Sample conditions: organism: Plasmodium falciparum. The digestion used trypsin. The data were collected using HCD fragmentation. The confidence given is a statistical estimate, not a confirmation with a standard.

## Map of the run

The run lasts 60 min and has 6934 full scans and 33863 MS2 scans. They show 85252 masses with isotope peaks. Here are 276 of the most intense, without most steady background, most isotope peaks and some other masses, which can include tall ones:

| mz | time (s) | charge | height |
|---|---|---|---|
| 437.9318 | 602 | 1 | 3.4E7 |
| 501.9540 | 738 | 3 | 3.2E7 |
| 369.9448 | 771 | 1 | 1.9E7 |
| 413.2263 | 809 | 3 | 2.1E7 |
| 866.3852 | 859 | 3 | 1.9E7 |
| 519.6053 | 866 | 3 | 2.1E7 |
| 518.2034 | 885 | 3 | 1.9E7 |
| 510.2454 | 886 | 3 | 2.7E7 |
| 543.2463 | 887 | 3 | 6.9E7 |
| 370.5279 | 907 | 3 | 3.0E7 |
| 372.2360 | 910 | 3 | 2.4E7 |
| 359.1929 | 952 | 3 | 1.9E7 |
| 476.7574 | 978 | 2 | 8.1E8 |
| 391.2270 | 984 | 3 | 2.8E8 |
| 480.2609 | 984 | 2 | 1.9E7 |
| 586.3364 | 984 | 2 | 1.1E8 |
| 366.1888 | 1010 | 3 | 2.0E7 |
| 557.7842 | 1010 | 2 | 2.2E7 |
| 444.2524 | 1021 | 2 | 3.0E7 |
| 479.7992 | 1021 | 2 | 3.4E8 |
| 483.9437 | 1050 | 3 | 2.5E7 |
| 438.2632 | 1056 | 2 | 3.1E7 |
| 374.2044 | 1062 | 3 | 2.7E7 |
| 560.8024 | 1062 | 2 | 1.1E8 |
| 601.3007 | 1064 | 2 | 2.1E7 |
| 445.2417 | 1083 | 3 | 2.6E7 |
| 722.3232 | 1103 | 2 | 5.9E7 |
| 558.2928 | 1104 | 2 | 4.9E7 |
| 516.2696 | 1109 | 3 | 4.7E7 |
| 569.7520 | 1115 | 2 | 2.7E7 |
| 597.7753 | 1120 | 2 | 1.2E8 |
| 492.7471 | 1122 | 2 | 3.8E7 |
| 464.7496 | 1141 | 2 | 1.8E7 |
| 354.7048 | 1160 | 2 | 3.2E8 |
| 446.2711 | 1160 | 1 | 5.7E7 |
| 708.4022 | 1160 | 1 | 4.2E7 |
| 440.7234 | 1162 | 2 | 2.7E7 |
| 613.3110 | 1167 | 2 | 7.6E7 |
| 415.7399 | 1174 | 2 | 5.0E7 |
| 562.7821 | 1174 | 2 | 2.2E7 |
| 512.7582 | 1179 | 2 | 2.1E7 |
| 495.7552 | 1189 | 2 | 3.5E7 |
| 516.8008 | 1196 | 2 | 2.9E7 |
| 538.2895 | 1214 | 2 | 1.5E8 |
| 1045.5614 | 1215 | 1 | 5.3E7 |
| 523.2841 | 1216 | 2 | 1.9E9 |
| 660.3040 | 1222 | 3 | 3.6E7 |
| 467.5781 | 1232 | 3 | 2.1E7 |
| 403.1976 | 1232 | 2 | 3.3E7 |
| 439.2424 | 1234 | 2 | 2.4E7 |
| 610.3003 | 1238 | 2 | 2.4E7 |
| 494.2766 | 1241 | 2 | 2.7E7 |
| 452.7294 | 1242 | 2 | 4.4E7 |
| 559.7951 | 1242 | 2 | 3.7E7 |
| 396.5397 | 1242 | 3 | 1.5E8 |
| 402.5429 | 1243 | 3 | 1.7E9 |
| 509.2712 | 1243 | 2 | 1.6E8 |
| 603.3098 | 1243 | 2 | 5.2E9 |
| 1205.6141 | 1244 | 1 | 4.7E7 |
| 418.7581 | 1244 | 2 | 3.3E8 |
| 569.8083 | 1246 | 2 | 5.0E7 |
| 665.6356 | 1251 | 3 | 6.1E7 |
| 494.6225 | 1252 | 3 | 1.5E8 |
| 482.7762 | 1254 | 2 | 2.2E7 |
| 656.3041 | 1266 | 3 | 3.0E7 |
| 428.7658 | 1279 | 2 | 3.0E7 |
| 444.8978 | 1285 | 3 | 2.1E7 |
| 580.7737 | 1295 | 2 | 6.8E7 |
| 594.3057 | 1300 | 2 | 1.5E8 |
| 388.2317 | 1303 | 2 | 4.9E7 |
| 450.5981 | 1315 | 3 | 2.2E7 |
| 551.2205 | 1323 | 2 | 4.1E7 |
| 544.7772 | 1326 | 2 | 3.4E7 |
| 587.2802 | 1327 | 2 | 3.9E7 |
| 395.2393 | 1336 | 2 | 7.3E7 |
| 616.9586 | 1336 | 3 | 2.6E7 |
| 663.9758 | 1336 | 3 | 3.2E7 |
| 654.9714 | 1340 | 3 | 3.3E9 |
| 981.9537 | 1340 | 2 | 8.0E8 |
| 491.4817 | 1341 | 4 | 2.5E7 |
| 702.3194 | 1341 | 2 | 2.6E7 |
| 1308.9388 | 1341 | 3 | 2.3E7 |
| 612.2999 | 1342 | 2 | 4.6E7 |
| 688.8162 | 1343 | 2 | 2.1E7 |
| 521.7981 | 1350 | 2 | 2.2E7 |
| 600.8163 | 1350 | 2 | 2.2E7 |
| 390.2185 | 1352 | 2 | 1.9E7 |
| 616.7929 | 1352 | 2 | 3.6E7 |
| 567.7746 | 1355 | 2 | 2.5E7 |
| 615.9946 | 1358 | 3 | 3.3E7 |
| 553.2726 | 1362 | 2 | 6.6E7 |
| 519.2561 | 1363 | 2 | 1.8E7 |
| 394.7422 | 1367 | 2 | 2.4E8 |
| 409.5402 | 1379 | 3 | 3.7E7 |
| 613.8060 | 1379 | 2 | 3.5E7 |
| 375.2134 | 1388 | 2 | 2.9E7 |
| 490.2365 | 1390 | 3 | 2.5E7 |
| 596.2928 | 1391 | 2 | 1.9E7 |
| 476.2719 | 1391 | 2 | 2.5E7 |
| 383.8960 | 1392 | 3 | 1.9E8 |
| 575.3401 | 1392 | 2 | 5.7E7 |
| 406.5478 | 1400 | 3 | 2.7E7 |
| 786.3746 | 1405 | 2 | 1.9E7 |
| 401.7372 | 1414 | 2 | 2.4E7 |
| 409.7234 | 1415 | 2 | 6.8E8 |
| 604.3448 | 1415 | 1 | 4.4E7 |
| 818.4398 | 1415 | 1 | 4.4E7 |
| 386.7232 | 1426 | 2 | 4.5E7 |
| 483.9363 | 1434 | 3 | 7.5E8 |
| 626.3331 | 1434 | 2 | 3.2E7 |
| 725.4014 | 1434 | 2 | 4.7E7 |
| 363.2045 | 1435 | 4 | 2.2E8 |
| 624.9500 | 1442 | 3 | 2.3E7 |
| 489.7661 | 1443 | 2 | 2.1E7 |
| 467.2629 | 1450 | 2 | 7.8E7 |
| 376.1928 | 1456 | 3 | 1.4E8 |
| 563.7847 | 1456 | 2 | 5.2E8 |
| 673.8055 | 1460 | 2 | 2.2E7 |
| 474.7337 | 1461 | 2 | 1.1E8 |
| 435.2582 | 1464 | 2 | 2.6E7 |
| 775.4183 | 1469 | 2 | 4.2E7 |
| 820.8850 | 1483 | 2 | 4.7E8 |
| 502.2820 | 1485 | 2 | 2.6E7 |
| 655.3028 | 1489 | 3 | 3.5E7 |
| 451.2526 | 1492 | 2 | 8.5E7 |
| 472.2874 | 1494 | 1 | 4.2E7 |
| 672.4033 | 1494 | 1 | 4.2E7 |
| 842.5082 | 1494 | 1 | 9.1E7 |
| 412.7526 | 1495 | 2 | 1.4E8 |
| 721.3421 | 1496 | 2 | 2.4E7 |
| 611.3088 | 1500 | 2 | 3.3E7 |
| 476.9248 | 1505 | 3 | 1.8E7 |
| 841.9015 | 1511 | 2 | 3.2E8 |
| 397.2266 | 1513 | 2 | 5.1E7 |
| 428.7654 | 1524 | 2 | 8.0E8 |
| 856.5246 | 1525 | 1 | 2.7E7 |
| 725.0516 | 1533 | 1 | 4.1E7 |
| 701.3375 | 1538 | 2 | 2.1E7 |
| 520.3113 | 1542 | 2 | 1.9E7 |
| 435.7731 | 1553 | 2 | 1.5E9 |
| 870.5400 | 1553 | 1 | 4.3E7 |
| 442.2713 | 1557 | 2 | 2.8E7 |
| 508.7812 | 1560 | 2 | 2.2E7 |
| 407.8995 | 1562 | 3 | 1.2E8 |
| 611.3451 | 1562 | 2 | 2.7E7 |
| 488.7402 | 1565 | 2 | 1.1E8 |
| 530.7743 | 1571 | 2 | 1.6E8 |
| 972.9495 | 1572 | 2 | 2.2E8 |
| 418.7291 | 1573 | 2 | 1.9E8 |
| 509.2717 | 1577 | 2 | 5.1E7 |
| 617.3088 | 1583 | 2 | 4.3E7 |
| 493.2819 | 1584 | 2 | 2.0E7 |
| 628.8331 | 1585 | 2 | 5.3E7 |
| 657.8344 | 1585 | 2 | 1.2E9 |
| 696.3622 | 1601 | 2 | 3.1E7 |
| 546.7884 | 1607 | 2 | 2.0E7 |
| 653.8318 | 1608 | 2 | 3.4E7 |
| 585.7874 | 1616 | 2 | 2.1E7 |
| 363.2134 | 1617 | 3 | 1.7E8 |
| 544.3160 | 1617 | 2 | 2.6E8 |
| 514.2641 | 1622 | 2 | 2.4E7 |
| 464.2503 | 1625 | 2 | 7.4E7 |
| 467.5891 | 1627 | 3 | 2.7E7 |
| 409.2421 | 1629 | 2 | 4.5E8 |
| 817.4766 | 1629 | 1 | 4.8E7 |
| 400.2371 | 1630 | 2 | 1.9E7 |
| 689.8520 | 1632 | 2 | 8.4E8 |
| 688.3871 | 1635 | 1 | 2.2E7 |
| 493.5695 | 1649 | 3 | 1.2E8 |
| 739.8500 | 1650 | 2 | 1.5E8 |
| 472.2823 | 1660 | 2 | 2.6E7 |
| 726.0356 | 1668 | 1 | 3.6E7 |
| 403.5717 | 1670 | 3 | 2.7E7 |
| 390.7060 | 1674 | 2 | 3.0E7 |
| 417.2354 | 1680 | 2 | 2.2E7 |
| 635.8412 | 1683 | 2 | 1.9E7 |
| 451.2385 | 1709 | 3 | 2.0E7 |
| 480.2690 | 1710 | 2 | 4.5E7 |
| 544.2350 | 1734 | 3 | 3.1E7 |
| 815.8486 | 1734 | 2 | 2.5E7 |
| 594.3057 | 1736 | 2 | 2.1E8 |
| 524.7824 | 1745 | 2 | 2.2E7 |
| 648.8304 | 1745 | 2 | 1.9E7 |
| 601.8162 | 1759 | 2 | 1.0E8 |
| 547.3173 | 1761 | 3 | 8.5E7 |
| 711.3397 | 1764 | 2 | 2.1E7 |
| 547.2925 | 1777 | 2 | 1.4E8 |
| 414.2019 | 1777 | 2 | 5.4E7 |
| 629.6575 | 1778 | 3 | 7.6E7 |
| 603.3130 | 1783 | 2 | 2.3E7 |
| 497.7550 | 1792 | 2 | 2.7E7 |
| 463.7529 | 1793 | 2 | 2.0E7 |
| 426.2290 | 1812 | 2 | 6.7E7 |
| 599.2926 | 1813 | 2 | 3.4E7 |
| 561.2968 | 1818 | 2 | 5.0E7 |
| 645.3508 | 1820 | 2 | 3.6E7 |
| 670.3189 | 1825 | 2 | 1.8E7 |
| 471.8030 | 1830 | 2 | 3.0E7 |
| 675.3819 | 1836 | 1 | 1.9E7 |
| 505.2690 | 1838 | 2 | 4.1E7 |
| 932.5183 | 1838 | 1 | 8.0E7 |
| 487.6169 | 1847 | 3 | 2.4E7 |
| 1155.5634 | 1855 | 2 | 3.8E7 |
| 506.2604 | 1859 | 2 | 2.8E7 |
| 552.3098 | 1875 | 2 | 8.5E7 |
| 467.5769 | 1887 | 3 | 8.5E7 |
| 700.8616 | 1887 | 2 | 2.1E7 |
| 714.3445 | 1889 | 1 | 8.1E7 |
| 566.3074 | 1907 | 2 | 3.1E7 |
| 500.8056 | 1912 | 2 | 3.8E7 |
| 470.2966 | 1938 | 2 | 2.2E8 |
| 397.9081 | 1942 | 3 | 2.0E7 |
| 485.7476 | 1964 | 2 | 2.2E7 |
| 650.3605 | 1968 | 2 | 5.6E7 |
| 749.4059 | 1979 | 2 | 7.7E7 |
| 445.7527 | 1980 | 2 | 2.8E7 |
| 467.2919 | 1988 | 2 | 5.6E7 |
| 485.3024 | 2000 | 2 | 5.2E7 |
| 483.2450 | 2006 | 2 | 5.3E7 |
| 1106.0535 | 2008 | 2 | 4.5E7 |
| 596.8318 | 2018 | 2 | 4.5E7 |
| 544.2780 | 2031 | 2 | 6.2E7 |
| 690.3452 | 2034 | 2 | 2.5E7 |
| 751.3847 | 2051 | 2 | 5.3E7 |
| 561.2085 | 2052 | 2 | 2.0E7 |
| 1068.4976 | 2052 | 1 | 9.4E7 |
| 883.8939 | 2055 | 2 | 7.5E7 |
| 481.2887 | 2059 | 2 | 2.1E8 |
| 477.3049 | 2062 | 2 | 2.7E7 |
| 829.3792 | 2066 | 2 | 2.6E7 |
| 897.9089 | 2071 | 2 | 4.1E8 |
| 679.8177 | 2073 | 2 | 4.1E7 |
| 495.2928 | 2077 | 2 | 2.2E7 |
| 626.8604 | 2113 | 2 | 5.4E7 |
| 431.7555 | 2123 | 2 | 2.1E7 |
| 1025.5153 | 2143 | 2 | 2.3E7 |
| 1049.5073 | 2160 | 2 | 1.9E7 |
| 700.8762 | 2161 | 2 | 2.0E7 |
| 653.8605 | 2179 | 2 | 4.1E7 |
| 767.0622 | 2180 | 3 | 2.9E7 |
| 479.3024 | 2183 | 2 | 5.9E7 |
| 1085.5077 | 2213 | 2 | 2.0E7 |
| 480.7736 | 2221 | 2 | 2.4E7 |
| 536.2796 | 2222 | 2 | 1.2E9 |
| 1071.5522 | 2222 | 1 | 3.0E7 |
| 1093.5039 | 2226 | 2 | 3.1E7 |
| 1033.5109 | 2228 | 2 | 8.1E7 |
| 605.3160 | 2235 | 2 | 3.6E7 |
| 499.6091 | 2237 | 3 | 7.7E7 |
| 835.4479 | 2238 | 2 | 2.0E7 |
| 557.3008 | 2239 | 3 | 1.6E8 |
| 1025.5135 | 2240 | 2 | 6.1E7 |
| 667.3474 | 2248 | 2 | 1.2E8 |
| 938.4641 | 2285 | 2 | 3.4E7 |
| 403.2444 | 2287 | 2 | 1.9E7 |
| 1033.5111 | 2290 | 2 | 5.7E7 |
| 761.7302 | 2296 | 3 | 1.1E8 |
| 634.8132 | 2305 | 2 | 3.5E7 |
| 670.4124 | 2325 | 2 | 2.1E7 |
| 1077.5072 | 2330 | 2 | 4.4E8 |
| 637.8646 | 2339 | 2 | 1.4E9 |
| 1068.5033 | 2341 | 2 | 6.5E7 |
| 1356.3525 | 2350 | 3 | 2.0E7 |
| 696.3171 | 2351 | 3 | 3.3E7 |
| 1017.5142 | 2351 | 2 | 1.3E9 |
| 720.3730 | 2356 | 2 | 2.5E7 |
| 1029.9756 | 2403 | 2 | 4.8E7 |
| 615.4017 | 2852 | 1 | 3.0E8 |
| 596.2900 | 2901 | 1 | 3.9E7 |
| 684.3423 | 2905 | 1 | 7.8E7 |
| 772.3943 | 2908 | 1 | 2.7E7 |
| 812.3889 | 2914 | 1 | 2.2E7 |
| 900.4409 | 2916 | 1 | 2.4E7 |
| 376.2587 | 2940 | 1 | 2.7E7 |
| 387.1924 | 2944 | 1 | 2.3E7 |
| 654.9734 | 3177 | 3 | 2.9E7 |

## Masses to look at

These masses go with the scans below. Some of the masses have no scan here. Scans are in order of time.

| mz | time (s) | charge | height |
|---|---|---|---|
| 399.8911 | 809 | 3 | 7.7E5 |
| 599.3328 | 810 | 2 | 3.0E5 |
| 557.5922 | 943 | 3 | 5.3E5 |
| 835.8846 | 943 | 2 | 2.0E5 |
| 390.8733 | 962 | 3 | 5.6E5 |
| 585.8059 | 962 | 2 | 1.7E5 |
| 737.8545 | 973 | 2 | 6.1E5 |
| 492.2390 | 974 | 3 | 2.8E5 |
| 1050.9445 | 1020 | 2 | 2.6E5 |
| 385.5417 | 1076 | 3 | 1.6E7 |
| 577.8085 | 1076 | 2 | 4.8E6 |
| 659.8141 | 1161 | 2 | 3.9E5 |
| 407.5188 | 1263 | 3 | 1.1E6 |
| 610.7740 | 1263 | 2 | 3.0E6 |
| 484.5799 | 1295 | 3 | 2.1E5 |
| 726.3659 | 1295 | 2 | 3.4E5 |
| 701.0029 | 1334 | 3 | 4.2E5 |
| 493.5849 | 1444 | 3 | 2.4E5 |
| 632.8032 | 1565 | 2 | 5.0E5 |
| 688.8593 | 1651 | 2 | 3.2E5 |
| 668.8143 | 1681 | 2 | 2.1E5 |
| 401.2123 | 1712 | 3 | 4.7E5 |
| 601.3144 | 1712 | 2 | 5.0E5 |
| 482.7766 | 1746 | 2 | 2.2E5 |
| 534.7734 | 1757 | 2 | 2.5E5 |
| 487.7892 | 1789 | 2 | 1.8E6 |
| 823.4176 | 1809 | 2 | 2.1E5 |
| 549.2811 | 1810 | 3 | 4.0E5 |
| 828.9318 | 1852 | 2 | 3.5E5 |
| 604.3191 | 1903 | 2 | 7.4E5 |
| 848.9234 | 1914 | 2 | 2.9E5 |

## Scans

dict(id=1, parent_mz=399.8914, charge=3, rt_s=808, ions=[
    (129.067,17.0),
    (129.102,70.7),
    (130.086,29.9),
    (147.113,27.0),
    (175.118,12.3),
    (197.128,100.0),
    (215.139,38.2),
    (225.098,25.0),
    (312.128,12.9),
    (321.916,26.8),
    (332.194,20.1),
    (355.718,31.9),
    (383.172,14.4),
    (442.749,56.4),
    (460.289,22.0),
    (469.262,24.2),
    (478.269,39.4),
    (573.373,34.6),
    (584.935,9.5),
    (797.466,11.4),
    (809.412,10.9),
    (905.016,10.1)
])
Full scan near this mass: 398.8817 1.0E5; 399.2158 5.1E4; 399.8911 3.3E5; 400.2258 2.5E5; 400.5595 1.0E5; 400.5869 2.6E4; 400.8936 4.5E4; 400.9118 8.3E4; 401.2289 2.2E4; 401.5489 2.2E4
Best hit: ELASSHLKGGAK (confident)
Peak annotations: internal GA = 129.067, y1-H2O = 129.102, y1-NH3 = 130.086, y1 = 147.113, a2 = 215.139, internal SH = 225.098, internal SSH = 312.128, y4 = 332.194, y7++ = 355.718, y9++ = 442.749, y5 = 460.289, y10-H2O++ = 469.262, y10++ = 478.269, y6 = 573.373, y8 = 797.466

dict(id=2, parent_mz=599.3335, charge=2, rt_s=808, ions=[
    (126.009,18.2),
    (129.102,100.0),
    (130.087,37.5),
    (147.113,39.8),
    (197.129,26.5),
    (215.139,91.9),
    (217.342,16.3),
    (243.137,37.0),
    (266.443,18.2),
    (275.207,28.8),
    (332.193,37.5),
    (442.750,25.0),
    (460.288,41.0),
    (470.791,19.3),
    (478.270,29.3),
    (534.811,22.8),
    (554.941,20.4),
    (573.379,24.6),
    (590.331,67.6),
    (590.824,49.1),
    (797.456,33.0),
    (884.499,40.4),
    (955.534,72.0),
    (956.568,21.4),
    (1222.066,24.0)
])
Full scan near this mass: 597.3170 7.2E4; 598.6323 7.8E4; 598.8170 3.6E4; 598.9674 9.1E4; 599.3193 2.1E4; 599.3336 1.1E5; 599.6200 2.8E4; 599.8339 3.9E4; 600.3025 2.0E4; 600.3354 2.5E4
Same neutral mass as scan 1, in a different charge state and at about the same time. The peaks in common include scan 1's y1, y4, y5, y6, y8, y9++ and y10++.
Best hit: ELASSHLKGGAK (confident)
Peak annotations: y1-H2O = 129.102, y1-NH3 = 130.087, y1 = 147.113, a2 = 215.139, b2 = 243.137, y4 = 332.193, y9++ = 442.750, y5 = 460.288, y10++ = 478.270, y11++ = 534.811, y6 = 573.379, p-H2O++ = 590.331, p-NH3++ = 590.824, y8 = 797.456, y9 = 884.499, y10 = 955.534

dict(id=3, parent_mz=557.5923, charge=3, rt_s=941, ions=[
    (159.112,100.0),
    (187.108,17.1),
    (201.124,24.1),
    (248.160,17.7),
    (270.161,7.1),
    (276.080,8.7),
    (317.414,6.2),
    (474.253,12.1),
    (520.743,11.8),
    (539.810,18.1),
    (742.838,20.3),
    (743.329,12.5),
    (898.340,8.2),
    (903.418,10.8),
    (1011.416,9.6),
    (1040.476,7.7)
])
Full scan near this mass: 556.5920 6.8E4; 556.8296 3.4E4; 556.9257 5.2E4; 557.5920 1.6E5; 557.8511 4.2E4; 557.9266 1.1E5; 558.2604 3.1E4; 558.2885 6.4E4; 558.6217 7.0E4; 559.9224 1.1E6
Best hit: SVDISEHNSNNPETK (probable)
Peak annotations: a2 = 159.112, b2 = 187.108, internal IS = 201.124, y2 = 248.160, y4 = 474.253, y9++ = 520.743, y13++ = 742.838, y8 = 903.418, y9 = 1040.476

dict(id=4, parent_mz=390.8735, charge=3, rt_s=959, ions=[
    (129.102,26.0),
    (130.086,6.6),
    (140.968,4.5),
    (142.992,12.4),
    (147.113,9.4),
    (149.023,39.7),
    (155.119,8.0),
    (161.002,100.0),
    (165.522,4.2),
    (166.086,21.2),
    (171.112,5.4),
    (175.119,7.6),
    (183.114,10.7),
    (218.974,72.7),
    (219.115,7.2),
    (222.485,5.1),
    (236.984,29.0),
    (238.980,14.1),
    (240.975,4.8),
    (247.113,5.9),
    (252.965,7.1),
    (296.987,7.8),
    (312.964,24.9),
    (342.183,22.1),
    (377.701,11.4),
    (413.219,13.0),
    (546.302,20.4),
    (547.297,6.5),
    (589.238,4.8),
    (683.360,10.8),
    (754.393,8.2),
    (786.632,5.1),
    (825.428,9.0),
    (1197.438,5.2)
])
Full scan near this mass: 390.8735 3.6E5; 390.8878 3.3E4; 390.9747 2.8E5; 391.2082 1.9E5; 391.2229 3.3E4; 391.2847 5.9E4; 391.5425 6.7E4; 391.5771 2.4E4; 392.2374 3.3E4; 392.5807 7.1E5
Best hit: VM[Oxidation]VAAHGNSLR (confident)
Peak annotations: y1 = 175.119, b2-CH4SO = 183.114, a2 = 219.115, b2 = 247.113, y6++ = 342.183, y7++ = 377.701, y8++ = 413.219, y5 = 546.302, y6 = 683.360, y7 = 754.393, y8 = 825.428

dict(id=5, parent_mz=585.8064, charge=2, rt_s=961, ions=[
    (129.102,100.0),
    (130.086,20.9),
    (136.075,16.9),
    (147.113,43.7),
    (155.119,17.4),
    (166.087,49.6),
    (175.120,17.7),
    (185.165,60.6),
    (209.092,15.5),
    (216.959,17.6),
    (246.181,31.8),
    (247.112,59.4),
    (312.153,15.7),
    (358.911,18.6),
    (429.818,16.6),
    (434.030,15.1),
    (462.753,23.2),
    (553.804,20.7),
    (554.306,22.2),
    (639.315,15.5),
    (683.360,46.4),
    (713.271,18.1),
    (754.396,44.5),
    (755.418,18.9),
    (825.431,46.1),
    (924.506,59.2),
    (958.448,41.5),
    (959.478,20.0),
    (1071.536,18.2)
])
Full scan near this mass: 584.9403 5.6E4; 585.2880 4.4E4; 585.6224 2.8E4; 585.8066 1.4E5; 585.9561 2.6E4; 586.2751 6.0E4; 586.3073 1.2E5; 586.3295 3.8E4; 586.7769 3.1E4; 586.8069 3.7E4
The same neutral mass as scan 4, at another charge and at about the same time. Recurring here: scan 4's b2, y1, y6, y7 and y8.
Best hit: VM[Oxidation]VAAHGNSLR (confident)
Peak annotations: y1 = 175.120, b2 = 247.112, y9++ = 462.753, p-CH4SO++ = 553.804, p-CH4SO++ 13C = 554.306, y6 = 683.360, y7 = 754.396, y8 = 825.431, y9 = 924.506, y10 = 1071.536

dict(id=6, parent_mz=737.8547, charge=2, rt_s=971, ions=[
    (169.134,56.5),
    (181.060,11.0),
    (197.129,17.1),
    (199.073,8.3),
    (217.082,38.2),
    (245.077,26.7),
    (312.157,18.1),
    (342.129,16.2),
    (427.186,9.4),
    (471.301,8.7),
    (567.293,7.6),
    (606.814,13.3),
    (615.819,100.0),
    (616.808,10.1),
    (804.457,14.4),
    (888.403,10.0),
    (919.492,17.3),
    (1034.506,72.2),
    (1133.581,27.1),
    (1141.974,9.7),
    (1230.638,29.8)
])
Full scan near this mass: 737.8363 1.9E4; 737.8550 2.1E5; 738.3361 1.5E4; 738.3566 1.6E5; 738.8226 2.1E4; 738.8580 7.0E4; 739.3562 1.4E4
Best hit: DEPVDDNTSNKLK (probable)
Peak annotations: internal PV-CO = 169.134, internal PV = 197.129, a2 = 217.082, b2 = 245.077, internal PVD = 312.157, b3 = 342.129, y10++ = 567.293, y11-H2O++ = 606.814, y11++ = 615.819, y7 = 804.457, y8 = 919.492, y9 = 1034.506, y10 = 1133.581, y11 = 1230.638

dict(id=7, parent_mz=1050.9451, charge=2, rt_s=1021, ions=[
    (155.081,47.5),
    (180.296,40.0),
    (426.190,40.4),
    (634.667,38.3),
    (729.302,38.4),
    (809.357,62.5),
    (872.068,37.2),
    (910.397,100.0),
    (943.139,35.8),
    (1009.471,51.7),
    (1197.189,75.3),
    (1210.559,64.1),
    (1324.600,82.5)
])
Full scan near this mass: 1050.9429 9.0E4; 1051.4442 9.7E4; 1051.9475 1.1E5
Best hit: GPYENSENSNVTSESEETK (probable)
Peak annotations: b2 = 155.081, y7 = 809.357, y8 = 910.397, y9 = 1009.471, y11 = 1210.559, y12 = 1324.600

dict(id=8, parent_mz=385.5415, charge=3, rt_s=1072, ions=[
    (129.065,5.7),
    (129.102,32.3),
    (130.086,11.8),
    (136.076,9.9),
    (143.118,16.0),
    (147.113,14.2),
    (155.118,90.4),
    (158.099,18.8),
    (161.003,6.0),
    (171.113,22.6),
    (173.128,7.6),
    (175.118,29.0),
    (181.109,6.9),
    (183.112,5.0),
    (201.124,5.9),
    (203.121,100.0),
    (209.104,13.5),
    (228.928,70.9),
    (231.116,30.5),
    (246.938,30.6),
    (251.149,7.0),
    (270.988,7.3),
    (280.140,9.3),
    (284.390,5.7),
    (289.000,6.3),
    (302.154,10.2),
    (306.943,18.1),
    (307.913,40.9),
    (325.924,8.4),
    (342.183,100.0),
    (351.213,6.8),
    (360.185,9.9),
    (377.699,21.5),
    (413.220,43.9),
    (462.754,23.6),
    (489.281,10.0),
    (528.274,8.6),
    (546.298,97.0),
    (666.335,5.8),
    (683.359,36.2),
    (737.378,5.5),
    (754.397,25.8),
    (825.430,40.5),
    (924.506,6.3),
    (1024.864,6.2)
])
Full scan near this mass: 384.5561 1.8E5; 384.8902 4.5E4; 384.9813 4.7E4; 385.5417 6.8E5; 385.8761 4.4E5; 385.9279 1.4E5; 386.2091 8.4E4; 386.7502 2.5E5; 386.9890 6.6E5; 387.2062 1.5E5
Compared with scan 5, the neutral mass is about 16.00 Da lighter. Recurring here: that scan's y1, y6, y7, y8, y9 and y9++. Shifted by that mass: that scan's b2 to 231.116.
Best hit: VMVAAHGNSLR (confident)
Peak annotations: internal VA-CO = 143.118, internal VA = 171.113, internal SL-CO = 173.128, y1 = 175.118, internal AH-CO = 181.109, internal SL-H2O = 183.112, internal SL = 201.124, a2 = 203.121, internal AH = 209.104, b2 = 231.116, internal AAH = 280.140, internal MVA = 302.154, y6++ = 342.183, y7++ = 377.699, y8++ = 413.220, y9++ = 462.754, y4 = 489.281, y10++ = 528.274, y5 = 546.298, b7 = 666.335, y6 = 683.359, y7-NH3 = 737.378, y7 = 754.397, y8 = 825.430, y9 = 924.506

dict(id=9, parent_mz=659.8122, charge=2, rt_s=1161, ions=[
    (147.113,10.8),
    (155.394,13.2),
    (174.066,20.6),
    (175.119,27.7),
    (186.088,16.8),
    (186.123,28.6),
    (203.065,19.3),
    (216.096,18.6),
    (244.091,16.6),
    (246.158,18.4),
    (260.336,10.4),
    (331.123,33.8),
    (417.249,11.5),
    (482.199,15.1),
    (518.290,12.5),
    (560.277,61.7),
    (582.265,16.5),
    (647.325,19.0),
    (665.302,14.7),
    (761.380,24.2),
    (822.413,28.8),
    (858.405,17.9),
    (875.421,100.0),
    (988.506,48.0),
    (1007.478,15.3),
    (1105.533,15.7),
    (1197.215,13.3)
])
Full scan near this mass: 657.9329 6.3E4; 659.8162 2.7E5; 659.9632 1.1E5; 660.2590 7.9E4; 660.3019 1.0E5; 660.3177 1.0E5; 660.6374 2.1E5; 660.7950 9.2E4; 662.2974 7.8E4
Best hit: SDQINNETLER (probable)
Peak annotations: y1 = 175.119, b2 = 203.065, internal DQ-CO = 216.096, internal DQ = 244.091, b3 = 331.123, y3 = 417.249, y4 = 518.290, y5 = 647.325, y6 = 761.380, y7-NH3 = 858.405, y7 = 875.421, y8 = 988.506

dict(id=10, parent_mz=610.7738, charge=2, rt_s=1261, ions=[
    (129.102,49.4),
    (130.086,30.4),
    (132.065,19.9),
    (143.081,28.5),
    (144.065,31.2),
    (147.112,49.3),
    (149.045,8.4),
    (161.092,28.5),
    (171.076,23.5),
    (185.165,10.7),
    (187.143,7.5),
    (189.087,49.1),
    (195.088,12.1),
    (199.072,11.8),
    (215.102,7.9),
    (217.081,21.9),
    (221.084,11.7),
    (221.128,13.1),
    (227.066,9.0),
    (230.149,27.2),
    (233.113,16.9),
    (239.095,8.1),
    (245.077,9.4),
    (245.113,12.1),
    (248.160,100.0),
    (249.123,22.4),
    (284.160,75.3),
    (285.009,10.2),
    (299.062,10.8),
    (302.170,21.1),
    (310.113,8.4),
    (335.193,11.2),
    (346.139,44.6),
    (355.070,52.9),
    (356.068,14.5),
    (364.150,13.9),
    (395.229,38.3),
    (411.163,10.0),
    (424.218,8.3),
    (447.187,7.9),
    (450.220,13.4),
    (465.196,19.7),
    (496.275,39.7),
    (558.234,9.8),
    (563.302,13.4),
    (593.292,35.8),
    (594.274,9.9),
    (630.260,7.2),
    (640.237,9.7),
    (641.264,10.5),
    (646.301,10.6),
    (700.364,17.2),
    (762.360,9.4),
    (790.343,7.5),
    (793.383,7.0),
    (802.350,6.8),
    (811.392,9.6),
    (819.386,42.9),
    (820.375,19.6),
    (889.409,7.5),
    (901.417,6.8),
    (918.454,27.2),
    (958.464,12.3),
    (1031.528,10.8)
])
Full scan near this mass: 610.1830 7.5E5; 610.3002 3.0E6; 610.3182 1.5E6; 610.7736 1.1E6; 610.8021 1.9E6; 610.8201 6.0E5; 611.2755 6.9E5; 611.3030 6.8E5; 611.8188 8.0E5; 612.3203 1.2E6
Best hit: EDEFHIDSTK (confident)
Peak annotations: y1-H2O = 129.102, y1-NH3 = 130.086, y1 = 147.112, a2 = 217.081, b2-H2O = 227.066, y2-H2O = 230.149, b2 = 245.077, y2 = 248.160, y3 = 335.193, y7++ = 424.218, y4 = 450.220, y5 = 563.302, b5-H2O = 640.237, y6 = 700.364, y8-H2O = 958.464

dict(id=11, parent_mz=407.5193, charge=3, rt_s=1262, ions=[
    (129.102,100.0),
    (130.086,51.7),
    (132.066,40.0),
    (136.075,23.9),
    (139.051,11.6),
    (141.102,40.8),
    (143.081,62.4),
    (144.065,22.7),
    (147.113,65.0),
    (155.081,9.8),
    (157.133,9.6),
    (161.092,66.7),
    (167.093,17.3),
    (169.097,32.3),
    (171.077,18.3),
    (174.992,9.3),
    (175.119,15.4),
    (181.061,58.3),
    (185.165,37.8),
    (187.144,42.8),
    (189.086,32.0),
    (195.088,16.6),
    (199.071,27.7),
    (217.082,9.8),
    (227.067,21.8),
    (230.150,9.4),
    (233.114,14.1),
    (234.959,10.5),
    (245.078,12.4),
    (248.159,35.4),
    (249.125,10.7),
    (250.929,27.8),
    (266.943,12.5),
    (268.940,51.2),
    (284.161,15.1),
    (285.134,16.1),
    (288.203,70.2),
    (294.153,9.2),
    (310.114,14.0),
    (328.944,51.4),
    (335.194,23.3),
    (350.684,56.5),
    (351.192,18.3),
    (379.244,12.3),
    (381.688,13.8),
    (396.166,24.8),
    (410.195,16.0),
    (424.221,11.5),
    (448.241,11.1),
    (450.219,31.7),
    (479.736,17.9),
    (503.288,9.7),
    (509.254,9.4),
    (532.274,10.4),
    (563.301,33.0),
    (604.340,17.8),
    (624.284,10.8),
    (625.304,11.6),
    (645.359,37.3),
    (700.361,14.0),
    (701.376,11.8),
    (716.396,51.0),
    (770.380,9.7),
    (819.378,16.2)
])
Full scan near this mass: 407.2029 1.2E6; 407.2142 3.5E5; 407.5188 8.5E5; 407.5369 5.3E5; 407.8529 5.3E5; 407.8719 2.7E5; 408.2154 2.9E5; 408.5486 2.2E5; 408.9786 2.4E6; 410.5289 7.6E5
The same neutral mass as scan 10, at another charge and at about the same time. Recurring here: scan 10's b2, y1, y2, y3, y4, y5, y6 and y7++.
Best hit: EDEFHIDSTK (confident)
Peak annotations: y1-H2O = 129.102, y1-NH3 = 130.086, y1 = 147.113, a2 = 217.082, b2-H2O = 227.067, y2-H2O = 230.150, b2 = 245.078, y2 = 248.159, y3 = 335.194, y6++ = 350.684, y7++ = 424.221, y4 = 450.219, y8-H2O++ = 479.736, y5 = 563.301, y6 = 700.361

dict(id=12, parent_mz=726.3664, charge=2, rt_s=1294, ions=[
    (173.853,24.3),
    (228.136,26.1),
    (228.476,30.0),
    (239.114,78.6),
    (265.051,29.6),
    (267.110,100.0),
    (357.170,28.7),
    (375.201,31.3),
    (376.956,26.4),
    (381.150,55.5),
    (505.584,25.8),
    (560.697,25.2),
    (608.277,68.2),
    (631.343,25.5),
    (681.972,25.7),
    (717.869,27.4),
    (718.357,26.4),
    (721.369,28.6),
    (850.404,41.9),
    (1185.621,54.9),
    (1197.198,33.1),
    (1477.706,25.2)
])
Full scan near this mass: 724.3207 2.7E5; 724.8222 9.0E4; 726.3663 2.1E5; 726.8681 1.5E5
Best hit: HENINIENINNK (confident)
Peak annotations: a2 = 239.114, b2 = 267.110, y3 = 375.201, b3 = 381.150, b5 = 608.277, b6 = 721.369, b7 = 850.404, y10 = 1185.621

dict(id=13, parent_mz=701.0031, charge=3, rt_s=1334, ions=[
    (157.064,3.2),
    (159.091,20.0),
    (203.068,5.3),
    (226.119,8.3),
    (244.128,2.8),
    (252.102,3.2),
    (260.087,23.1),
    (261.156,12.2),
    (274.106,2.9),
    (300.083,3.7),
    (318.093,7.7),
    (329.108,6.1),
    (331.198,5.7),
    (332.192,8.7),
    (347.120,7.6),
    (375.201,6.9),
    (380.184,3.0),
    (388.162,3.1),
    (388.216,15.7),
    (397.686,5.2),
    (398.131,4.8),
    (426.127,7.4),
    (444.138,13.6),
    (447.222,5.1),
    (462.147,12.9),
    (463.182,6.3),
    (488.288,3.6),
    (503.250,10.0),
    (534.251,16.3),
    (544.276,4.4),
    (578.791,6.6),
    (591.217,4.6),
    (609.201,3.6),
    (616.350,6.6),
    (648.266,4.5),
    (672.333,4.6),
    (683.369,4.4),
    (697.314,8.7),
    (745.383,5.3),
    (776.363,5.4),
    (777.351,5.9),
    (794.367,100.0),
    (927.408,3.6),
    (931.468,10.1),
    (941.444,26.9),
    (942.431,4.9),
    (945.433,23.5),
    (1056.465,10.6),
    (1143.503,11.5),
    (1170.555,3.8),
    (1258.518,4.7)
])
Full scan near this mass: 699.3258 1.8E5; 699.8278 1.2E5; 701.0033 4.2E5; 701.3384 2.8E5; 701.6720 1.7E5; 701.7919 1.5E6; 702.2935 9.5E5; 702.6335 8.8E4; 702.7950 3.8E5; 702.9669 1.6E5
Best hit: KGGETAQSADPQWEQLNNK (confident)
Peak annotations: imm. W = 159.091, b3-NH3 = 226.119, y2-NH3 = 244.128, y2 = 261.156, internal SAD = 274.106, y3 = 375.201, b8++ = 380.184, y4 = 488.288, b6 = 544.276, y9++ = 578.791, y5 = 616.350, b7 = 672.333, y6 = 745.383, b10-H2O = 927.408, y7 = 931.468, b10 = 945.433, b12 = 1170.555

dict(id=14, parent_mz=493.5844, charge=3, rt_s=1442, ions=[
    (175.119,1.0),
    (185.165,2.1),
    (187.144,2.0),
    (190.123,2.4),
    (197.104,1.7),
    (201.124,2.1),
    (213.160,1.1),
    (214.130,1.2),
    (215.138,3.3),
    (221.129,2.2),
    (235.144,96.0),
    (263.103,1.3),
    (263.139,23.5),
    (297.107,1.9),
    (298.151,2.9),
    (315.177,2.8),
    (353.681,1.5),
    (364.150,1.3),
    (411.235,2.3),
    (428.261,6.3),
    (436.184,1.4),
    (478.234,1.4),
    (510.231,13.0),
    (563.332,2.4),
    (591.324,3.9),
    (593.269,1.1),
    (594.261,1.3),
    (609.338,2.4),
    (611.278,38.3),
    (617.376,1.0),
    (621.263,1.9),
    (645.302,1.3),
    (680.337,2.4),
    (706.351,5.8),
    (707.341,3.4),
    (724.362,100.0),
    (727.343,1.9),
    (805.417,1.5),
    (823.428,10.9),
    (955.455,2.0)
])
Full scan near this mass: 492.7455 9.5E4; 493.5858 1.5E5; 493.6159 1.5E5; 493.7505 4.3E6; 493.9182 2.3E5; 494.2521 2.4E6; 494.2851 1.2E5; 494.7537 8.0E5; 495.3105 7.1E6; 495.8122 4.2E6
Best hit: FKTFDLGGHETAR (probable)
Peak annotations: y1 = 175.119, y5-H2O++ = 298.151, y9++ = 478.234, y7 = 727.343, y9 = 955.455

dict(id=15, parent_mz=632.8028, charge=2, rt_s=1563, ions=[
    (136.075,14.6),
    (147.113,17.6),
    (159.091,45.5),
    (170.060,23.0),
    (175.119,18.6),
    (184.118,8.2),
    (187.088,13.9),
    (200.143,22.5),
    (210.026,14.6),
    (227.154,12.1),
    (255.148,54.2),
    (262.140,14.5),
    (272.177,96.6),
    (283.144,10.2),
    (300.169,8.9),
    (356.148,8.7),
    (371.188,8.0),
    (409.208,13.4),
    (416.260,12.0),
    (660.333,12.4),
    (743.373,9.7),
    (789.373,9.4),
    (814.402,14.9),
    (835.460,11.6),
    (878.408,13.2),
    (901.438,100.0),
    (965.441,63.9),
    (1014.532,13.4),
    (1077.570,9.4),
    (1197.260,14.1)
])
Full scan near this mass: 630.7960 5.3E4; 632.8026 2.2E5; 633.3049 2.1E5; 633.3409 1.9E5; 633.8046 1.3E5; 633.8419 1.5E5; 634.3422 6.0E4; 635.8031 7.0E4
Best hit: WISAM[Oxidation]EDQLR (confident)
Peak annotations: imm. W = 159.091, y1 = 175.119, a2 = 272.177, b2 = 300.169, y3 = 416.260, y5 = 660.333, y6-CH4SO = 743.373, y7-CH4SO = 814.402, y7 = 878.408, y8-CH4SO = 901.438, y8 = 965.441

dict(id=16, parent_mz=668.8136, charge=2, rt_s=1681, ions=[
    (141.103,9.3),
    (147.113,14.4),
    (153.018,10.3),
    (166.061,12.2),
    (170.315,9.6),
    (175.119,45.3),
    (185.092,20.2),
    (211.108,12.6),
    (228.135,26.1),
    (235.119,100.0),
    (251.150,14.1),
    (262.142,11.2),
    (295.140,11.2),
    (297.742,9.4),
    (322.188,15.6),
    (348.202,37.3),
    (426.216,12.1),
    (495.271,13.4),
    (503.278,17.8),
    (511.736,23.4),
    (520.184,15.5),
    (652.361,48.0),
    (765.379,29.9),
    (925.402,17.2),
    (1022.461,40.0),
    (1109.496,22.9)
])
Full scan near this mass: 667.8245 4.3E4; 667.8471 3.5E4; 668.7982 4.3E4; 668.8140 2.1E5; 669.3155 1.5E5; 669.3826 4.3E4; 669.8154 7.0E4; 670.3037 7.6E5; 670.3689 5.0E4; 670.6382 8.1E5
Best hit: INSPC[Carbamidomethyl]FDLQDK (confident)
Peak annotations: y1 = 147.113, b2-NH3 = 211.108, b2 = 228.135, y2 = 262.142, y4 = 503.278, y8++ = 511.736, internal PC[Carbamidomethyl]FD = 520.184, y6 = 765.379, y7 = 925.402, y8 = 1022.461, y9 = 1109.496

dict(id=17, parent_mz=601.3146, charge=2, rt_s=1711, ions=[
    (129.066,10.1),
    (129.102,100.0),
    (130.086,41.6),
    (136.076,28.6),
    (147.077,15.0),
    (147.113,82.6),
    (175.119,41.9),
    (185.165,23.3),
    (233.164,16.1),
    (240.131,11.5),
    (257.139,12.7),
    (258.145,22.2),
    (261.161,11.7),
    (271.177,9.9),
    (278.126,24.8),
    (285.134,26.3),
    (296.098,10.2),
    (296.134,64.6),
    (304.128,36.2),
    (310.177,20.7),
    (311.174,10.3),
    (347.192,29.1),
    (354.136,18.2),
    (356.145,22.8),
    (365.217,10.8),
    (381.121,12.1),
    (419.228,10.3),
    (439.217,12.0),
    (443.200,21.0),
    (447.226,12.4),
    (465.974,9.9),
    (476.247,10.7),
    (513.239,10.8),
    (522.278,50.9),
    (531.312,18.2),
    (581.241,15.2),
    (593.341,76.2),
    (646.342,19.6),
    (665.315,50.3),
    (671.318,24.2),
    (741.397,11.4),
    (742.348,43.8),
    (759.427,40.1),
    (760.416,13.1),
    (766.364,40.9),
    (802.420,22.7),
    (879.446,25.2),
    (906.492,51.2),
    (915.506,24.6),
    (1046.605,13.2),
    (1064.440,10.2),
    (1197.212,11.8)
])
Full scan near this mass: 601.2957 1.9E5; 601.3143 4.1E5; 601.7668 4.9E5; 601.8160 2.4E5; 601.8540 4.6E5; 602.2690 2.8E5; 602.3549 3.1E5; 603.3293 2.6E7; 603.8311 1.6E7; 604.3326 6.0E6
Best hit: SAHFLDAIAEK (confident)
Peak annotations: y1-H2O = 129.102, y1-NH3 = 130.086, y1 = 147.113, y2-H2O = 258.145, b3-H2O = 278.126, b3 = 296.134, y3 = 347.192, b4 = 443.200, internal FLDA = 447.226, y9++ = 522.278, y5 = 531.312, y6 = 646.342, b6 = 671.318, b7 = 742.348, y7 = 759.427, y8 = 906.492

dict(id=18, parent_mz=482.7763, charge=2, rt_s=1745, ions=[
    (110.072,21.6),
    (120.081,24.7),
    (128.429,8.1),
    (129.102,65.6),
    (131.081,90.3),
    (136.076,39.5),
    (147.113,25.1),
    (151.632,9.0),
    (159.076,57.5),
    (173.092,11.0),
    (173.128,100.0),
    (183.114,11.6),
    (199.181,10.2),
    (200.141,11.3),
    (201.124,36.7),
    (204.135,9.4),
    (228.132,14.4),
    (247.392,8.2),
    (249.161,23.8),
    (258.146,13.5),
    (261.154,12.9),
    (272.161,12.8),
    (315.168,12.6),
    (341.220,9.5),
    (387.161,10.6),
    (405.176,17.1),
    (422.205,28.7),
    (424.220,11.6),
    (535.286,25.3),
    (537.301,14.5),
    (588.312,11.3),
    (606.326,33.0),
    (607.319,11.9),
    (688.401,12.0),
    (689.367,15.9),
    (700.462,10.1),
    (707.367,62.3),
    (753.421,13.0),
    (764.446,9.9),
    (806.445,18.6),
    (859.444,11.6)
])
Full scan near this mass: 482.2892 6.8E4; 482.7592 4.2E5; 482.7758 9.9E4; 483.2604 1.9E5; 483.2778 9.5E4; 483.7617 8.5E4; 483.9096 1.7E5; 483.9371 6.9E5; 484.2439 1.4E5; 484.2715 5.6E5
Best hit: unassigned

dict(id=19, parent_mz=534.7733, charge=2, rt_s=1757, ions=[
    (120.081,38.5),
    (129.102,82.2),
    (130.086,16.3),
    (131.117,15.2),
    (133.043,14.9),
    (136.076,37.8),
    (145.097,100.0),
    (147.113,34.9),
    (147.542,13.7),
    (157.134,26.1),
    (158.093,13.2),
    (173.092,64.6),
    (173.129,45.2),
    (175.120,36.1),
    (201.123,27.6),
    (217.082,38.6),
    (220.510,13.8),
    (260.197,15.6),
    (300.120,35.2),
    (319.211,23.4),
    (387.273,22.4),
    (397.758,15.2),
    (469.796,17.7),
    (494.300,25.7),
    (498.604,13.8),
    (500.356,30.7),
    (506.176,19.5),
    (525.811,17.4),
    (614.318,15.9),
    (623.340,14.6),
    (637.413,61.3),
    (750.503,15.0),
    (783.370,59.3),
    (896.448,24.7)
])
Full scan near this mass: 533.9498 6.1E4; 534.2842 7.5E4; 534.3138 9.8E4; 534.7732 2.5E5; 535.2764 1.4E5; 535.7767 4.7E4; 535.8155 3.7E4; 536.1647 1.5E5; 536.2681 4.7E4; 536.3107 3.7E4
Best hit: TALC[Carbamidomethyl]ESFIK (confident)
Peak annotations: imm. F = 120.081, y1-H2O = 129.102, y1-NH3 = 130.086, imm. C(cam) = 133.043, a2 = 145.097, y1 = 147.113, b2 = 173.092, y2 = 260.197, y4 = 494.300, y5 = 623.340, y6 = 783.370, y7 = 896.448

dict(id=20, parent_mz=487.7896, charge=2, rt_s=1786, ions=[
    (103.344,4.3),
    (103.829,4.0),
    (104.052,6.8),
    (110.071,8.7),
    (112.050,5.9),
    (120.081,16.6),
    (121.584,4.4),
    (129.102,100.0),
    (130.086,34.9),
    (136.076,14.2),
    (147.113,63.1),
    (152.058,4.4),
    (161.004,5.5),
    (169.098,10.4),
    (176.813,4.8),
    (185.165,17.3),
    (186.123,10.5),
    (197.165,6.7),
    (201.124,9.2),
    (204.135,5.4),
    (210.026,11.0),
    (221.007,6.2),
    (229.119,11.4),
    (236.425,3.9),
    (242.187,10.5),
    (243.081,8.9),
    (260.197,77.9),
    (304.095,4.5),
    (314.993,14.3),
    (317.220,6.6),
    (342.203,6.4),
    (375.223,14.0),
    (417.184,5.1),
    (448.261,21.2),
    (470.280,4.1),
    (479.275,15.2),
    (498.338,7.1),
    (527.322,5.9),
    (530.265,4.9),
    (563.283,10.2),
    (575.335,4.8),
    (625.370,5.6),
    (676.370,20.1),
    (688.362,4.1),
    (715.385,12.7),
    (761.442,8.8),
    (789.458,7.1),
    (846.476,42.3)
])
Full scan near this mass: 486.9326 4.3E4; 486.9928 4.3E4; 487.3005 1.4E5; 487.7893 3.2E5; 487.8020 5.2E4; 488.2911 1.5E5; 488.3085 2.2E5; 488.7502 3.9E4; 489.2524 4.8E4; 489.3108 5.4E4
Best hit: KGILDMGIK (confident)
Peak annotations: imm. M = 104.052, y1-H2O = 129.102, y1-NH3 = 130.086, y1 = 147.113, b2-NH3 = 169.098, b2 = 186.123, internal LD-CO = 201.124, internal LD = 229.119, y2-H2O = 242.187, y2 = 260.197, internal DMG = 304.095, y3 = 317.220, internal ILD = 342.203, y4 = 448.261, p-NH3++ = 479.275, b5 = 527.322, y5 = 563.283, y6 = 676.370, b7 = 715.385, y7 = 789.458, y8 = 846.476

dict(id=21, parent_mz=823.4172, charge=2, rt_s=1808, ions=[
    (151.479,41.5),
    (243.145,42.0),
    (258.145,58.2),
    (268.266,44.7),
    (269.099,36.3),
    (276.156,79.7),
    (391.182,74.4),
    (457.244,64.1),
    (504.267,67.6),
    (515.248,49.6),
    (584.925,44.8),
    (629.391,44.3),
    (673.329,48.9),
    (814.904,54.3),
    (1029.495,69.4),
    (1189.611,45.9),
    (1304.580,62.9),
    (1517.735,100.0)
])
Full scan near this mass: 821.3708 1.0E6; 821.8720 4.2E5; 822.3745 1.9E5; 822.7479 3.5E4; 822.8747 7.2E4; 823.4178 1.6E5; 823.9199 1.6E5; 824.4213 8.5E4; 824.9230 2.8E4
Best hit: KNVDSEVQEIIDEK (confident)
Peak annotations: b2 = 243.145, y2-H2O = 258.145, y2 = 276.156, y3 = 391.182, b4 = 457.244, y4 = 504.267, b9++ = 515.248, p-NH3++ = 814.904, b9 = 1029.495, y10 = 1189.611, y13 = 1517.735

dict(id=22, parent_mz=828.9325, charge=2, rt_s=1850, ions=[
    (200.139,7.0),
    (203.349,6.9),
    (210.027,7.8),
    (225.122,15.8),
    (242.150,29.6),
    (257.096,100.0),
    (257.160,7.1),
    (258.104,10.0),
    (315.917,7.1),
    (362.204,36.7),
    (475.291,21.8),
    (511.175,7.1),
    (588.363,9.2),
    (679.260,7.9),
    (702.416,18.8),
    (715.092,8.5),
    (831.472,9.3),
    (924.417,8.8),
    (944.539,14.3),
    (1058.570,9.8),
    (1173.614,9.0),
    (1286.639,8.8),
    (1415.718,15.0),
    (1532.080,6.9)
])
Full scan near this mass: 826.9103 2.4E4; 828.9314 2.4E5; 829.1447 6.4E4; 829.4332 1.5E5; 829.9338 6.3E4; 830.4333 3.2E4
Best hit: LQENNNLENIISQK (confident)
Peak annotations: b2-NH3 = 225.122, b2 = 242.150, y2-H2O = 257.160, y3 = 362.204, y4 = 475.291, y5 = 588.363, y6 = 702.416, y7 = 831.472, y8 = 944.539, y9 = 1058.570, y12 = 1415.718

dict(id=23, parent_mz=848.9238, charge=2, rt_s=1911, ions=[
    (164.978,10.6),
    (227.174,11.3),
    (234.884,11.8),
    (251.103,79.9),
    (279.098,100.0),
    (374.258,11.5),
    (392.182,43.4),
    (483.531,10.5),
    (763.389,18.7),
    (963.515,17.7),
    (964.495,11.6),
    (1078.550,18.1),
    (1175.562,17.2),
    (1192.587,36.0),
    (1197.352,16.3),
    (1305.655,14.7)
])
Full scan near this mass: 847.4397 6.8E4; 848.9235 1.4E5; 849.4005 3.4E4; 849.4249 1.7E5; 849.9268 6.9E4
Best hit: DYIINDISSSNNITK (probable)
Peak annotations: internal II = 227.174, a2 = 251.103, b2 = 279.098, b3 = 392.182, y7 = 763.389, y9 = 963.515, y10 = 1078.550, y11-NH3 = 1175.562, y11 = 1192.587, y12 = 1305.655

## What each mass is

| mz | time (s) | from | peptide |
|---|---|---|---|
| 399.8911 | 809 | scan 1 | ELASSHLKGGAK |
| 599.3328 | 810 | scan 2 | ELASSHLKGGAK |
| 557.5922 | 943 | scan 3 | SVDISEHNSNNPETK |
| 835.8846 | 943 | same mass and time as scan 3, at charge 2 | SVDISEHNSNNPETK |
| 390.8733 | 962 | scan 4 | VM[Oxidation]VAAHGNSLR |
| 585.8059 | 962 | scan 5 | VM[Oxidation]VAAHGNSLR |
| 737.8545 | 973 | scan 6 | DEPVDDNTSNKLK |
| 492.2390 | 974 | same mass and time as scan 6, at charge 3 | DEPVDDNTSNKLK |
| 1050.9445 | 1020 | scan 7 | GPYENSENSNVTSESEETK |
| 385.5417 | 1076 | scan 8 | VMVAAHGNSLR |
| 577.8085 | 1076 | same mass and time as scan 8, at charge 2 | VMVAAHGNSLR |
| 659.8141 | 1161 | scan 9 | SDQINNETLER |
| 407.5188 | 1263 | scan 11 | EDEFHIDSTK |
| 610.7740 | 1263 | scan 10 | EDEFHIDSTK |
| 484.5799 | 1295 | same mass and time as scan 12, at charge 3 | HENINIENINNK |
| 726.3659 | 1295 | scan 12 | HENINIENINNK |
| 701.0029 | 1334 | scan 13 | KGGETAQSADPQWEQLNNK |
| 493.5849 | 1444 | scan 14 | FKTFDLGGHETAR |
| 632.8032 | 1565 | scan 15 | WISAM[Oxidation]EDQLR |
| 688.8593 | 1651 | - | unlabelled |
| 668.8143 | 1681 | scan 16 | INSPC[Carbamidomethyl]FDLQDK |
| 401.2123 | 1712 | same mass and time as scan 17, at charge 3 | SAHFLDAIAEK |
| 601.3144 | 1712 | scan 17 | SAHFLDAIAEK |
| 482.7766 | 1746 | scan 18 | unlabelled |
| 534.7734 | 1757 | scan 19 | TALC[Carbamidomethyl]ESFIK |
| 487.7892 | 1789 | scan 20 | KGILDMGIK |
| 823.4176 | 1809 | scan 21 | KNVDSEVQEIIDEK |
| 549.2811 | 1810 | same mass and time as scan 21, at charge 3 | KNVDSEVQEIIDEK |
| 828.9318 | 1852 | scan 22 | LQENNNLENIISQK |
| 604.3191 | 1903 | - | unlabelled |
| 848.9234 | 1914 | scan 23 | DYIINDISSSNNITK |